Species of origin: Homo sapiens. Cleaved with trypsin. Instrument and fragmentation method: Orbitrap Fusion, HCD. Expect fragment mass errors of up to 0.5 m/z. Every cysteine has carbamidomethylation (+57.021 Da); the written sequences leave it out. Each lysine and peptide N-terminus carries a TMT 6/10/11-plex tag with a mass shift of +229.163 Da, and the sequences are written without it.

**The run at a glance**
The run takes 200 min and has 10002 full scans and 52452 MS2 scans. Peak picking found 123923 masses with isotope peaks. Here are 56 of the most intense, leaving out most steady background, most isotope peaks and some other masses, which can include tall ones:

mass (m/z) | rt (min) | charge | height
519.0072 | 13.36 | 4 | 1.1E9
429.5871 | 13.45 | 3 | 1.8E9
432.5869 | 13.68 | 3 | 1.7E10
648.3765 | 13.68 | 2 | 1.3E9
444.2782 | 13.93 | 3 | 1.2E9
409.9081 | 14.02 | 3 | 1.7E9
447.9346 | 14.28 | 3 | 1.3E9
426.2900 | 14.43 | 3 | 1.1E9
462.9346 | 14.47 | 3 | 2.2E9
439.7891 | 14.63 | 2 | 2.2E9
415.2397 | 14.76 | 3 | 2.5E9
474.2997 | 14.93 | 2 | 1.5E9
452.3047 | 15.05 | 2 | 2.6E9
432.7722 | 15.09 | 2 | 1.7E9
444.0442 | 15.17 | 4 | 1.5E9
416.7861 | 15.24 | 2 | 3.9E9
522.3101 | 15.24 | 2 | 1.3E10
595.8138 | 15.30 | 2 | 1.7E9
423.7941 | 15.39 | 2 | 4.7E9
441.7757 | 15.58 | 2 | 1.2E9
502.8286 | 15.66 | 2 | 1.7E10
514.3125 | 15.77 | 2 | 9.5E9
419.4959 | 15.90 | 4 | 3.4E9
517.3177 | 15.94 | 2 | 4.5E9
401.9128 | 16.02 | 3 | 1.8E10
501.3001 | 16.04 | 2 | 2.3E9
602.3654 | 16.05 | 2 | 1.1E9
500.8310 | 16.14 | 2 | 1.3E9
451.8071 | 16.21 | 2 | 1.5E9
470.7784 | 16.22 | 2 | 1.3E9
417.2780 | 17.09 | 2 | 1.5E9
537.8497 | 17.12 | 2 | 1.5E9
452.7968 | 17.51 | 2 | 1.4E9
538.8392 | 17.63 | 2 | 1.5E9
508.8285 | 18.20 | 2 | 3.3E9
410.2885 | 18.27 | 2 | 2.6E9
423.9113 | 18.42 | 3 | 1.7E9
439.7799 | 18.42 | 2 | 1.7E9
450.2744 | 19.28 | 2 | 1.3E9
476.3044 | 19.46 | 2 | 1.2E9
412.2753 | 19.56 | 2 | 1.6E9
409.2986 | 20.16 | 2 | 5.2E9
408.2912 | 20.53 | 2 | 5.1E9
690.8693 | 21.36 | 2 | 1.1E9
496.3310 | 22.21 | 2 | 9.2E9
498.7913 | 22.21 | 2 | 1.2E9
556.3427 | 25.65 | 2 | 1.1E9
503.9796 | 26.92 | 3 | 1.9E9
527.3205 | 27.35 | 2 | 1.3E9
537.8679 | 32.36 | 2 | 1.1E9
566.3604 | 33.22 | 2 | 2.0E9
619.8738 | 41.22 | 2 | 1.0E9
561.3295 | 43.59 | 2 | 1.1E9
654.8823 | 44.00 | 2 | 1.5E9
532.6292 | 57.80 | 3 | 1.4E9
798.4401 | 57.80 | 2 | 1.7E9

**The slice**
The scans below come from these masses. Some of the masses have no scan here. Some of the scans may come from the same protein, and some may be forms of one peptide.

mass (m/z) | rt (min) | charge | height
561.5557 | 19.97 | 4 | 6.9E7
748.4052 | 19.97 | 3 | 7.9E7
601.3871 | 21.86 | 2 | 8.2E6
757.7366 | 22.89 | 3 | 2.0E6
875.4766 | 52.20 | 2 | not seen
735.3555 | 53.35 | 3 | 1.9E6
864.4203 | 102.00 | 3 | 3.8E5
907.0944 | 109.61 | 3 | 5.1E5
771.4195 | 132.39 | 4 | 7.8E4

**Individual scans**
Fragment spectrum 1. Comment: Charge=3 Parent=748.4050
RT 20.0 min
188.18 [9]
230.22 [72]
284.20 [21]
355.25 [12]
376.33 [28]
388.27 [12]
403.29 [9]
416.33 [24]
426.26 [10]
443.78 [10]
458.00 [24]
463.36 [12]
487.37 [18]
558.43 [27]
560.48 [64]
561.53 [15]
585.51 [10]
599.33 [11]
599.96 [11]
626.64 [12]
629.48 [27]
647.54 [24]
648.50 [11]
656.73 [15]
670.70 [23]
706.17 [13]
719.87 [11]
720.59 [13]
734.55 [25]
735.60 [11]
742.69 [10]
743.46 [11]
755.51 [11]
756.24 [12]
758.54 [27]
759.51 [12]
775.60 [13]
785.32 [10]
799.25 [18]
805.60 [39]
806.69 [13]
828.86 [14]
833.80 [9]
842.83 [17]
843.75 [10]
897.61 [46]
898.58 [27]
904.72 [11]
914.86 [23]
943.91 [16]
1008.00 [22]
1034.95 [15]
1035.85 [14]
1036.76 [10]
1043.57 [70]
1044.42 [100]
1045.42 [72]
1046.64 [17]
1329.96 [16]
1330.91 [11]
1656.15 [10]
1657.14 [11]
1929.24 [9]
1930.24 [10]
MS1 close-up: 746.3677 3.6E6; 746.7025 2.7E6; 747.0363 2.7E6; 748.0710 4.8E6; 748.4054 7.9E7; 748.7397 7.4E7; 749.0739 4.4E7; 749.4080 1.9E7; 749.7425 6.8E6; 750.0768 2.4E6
Matches:
1) GEAAAERPGEAAVASSPSK (near certain)
Labelled peaks:
376.33 y1
463.36 y2
560.48 y3
647.54 y4
734.55 y5
805.60 y6
403.29 y6++
904.72 y7
1329.96 y12
743.46 y13++
914.86 y17++
416.33 b2
487.37 b3
558.43 b4
629.48 b5
758.54 b6
458.00 b7++
599.33 b10++
670.70 b12++
719.87 b13++
755.51 b14++
842.83 b16++
897.61 b7-NH3
388.27 a2
799.25 b15++ or y14-H2O++
742.69 precursor-H2O+++
561.53 y3 M+1
648.50 y4 M+1
735.60 y5 M+1
759.51 b6 M+1
806.69 y6 M+1
898.58 b7-NH3 M+1
1330.91 y12 M+1

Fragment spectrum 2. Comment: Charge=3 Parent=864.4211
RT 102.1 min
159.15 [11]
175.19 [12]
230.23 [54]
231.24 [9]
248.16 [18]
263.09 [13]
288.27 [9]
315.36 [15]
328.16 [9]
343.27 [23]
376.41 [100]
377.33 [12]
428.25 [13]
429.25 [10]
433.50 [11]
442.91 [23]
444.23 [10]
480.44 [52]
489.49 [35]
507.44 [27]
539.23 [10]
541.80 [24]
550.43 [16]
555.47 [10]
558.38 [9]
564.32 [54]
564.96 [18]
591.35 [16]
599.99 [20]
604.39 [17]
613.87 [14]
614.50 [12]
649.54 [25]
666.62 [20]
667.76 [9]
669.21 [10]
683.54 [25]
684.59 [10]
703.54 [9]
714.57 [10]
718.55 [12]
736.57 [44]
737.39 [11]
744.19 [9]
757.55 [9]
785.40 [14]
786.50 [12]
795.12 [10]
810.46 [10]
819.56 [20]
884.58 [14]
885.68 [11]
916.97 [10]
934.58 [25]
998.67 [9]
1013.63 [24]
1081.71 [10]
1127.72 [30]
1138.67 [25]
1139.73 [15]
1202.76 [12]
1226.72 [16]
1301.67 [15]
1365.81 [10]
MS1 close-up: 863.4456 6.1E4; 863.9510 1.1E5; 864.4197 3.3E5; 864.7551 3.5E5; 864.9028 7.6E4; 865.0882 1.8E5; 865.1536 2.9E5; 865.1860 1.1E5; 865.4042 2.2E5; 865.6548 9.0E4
Matches:
1) IHWW(diox)ENVYGFDM(ox)SCIK (likely)
2) IHW(diox)WENVYGFDM(ox)SCIK (long shot)
The peaks do not settle the modification site.
Labelled peaks for the first candidate:
376.41 y1
489.49 y2
649.54 y3
736.57 y4
998.67 y6
1202.76 y8
1365.81 y9
683.54 y9++
343.27 b1
480.44 b2
666.62 b3
884.58 b4
1013.63 b5
507.44 b5++
564.32 b6++
1226.72 b7
613.87 b7++
718.55 y4-H2O
315.36 a1
1127.72 b6 or y7-H2O
159.15 imm(W)
377.33 y1 M+1
667.76 b3 M+1
737.39 y4 M+1

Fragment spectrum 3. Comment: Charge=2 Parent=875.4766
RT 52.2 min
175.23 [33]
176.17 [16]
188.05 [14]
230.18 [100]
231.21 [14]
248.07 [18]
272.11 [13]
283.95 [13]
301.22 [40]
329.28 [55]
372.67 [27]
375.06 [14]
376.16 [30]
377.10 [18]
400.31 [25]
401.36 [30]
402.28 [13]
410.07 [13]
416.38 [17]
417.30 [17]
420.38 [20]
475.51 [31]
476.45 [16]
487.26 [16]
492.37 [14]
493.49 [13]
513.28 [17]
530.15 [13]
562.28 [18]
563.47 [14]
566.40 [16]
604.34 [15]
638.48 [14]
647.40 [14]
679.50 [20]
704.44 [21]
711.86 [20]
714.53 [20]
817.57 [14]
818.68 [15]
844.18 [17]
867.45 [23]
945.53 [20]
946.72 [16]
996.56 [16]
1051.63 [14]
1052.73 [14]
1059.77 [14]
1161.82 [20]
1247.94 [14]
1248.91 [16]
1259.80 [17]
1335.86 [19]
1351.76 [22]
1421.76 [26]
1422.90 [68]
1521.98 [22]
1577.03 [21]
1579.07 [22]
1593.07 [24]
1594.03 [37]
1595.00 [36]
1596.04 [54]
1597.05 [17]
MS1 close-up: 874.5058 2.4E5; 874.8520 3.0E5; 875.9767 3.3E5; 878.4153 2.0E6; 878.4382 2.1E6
Matches:
1) VSSSGGLQNAQFGIR (near certain)
Labelled peaks:
175.23 y1
492.37 y4
1421.76 y14
711.86 y14++
329.28 b1
416.38 b2
647.40 b5
704.44 b6
817.57 b7
945.53 b8
301.22 a1
475.51 a3
562.28 a4

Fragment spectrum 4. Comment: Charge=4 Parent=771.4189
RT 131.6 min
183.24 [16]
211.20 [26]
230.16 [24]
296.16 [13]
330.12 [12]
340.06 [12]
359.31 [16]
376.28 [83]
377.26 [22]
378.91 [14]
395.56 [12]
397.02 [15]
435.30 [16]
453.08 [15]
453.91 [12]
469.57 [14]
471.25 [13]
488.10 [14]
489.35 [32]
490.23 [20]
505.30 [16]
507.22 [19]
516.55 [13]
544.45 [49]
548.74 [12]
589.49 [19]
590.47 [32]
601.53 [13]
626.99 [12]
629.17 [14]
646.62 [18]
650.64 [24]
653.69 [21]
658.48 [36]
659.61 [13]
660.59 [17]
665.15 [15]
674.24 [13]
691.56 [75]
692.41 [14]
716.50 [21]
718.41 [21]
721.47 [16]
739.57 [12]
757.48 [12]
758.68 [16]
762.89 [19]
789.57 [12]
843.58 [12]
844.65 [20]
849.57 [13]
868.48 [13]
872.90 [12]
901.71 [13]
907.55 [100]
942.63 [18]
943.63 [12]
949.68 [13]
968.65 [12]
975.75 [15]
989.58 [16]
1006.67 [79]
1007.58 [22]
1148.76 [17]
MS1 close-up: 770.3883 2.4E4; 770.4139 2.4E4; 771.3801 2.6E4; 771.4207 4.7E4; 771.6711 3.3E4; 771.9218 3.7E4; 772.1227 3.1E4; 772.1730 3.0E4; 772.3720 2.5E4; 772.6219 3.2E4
Matches:
1) M(ox)CLAADVPLIESGTAGYLGQVTTIK (near certain)
Labelled peaks:
376.28 y1
489.35 y2
590.47 y3
691.56 y4
975.75 y7
721.47 b4
907.55 b6
1006.67 b7
359.31 y1-NH3
692.41 y4 M+1
1007.58 b7 M+1

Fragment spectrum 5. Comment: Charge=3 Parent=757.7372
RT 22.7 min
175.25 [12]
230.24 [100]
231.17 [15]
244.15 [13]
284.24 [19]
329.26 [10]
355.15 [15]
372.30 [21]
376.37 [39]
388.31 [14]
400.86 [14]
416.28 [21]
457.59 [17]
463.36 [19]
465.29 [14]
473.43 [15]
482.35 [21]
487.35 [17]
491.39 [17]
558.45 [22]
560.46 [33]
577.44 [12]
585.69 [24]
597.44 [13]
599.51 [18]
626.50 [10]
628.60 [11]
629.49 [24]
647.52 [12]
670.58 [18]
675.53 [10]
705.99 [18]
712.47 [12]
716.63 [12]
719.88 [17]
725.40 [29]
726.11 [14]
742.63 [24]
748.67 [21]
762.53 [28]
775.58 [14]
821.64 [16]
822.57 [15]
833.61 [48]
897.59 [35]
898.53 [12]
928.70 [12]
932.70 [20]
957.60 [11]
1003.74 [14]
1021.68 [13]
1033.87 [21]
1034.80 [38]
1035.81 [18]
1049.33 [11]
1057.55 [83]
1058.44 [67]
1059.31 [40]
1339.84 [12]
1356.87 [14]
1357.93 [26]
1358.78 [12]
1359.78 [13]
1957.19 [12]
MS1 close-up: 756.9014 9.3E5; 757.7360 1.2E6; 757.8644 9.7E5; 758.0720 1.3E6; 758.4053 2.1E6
Matches:
1) GEAAAERPGEAAVAS(fo)SPSK (toss-up)
2) GEAAAERPGEAAVASS(fo)PSK (toss-up)
The peaks do not settle the modification site.
Labelled peaks for the first candidate:
376.37 y1
463.36 y2
560.46 y3
647.52 y4
762.53 y5
833.61 y6
932.70 y7
1003.74 y8
1357.93 y12
928.70 y17++
416.28 b2
487.35 b3
558.45 b4
629.49 b5
599.51 b10++
1339.84 b12
719.88 b13++
748.67 y13-H2O++
897.59 b7-NH3
388.31 a2
670.58 b12++ or y12-H2O++
898.53 b7-NH3 M+1
1358.78 y12 M+1

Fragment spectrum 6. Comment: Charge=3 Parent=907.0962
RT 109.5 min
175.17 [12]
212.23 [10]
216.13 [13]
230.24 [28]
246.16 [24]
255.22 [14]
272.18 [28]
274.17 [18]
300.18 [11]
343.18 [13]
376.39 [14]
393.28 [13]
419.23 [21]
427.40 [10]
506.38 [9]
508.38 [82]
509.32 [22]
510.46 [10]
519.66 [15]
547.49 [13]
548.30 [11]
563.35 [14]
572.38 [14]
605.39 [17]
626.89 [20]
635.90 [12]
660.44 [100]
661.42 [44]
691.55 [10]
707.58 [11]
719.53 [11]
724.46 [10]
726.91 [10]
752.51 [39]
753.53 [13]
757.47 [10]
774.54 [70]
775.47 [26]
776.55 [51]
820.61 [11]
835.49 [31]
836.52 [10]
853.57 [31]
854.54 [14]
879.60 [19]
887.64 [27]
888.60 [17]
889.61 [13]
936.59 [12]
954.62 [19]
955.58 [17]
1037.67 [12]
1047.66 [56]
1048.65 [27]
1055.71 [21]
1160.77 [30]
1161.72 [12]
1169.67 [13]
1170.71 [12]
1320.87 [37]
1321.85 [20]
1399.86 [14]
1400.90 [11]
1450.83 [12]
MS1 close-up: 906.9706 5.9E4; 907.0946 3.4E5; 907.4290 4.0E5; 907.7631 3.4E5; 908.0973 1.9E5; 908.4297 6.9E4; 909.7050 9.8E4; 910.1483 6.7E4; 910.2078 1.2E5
Matches:
1) YDPFTTTNTECLCINPGSFPR (near certain)
Labelled peaks:
175.17 y1
272.18 y2
419.23 y3
506.38 y4
563.35 y5
660.44 y6
774.54 y7
887.64 y8
1047.66 y9
1160.77 y10
1320.87 y11
393.28 b1
508.38 b2
605.39 b3
752.51 b4
853.57 b5
954.62 b6
1055.71 b7
1169.67 b8
1399.86 b10
757.47 y7-NH3
835.49 b5-H2O
936.59 b6-H2O
1037.67 b7-H2O
691.55 b10-H2O++
509.32 b2 M+1
661.42 y6 M+1
753.53 b4 M+1
775.47 y7 M+1
836.52 b5-H2O M+1
854.54 b5 M+1
888.60 y8 M+1
1048.65 y9 M+1
1161.72 y10 M+1
1170.71 b8 M+1
1321.85 y11 M+1
1400.90 b10 M+1

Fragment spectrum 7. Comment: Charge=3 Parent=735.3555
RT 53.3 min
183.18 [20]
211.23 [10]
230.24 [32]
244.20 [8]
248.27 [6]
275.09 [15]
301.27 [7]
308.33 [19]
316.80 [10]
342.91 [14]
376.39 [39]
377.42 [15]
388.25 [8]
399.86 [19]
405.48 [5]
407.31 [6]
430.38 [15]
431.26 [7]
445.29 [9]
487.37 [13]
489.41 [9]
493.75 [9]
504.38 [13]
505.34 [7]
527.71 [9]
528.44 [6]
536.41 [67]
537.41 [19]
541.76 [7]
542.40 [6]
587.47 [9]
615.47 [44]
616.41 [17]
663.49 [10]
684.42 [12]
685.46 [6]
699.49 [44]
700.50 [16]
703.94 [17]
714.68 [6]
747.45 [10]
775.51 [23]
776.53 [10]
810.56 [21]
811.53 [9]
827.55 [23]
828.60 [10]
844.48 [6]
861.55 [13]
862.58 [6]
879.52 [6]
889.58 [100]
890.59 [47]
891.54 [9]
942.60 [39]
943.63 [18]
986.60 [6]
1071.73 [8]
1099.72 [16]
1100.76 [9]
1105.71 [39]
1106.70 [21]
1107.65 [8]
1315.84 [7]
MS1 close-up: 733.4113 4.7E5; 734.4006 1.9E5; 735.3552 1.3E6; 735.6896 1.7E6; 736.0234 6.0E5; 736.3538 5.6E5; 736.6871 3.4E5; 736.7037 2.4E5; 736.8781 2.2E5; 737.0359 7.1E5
Matches:
1) AEGQCNPLYDQYCK (near certain)
Labelled peaks:
376.39 y1
536.41 y2
699.49 y3
827.55 y4
942.60 y5
1105.71 y6
1315.84 y8
301.27 b1
430.38 b2
487.37 b3
615.47 b4
308.33 b4++
775.51 b5
889.58 b6
445.29 b6++
986.60 b7
493.75 b7++
1099.72 b8
810.56 y4-NH3
587.47 a4
747.45 a5
861.55 a6
537.41 y2 M+1
616.41 b4 M+1
700.50 y3 M+1
776.53 b5 M+1
811.53 y4-NH3 M+1
828.60 y4 M+1
890.59 b6 M+1
943.63 y5 M+1
1100.76 b8 M+1
1106.70 y6 M+1

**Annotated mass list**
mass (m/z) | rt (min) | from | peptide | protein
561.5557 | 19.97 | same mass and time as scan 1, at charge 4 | GEAAAERPGEAAVASSPSK | MARCKS
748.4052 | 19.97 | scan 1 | GEAAAERPGEAAVASSPSK | MARCKS
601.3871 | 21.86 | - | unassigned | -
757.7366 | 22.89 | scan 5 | GEAAAERPGEAAVAS(fo)SPSK (site uncertain) | MARCKS
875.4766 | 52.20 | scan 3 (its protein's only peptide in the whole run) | VSSSGGLQNAQFGIR | NAGPA (rests on one peptide)
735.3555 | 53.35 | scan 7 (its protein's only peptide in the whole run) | AEGQCNPLYDQYCK | NOTCH1 (rests on one peptide)
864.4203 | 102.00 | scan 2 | IHWW(diox)ENVYGFDM(ox)SCIK (site uncertain) | PRMT1 (or a close relative)
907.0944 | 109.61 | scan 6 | YDPFTTTNTECLCINPGSFPR | POLE2
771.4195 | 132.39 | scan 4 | M(ox)CLAADVPLIESGTAGYLGQVTTIK | UBA2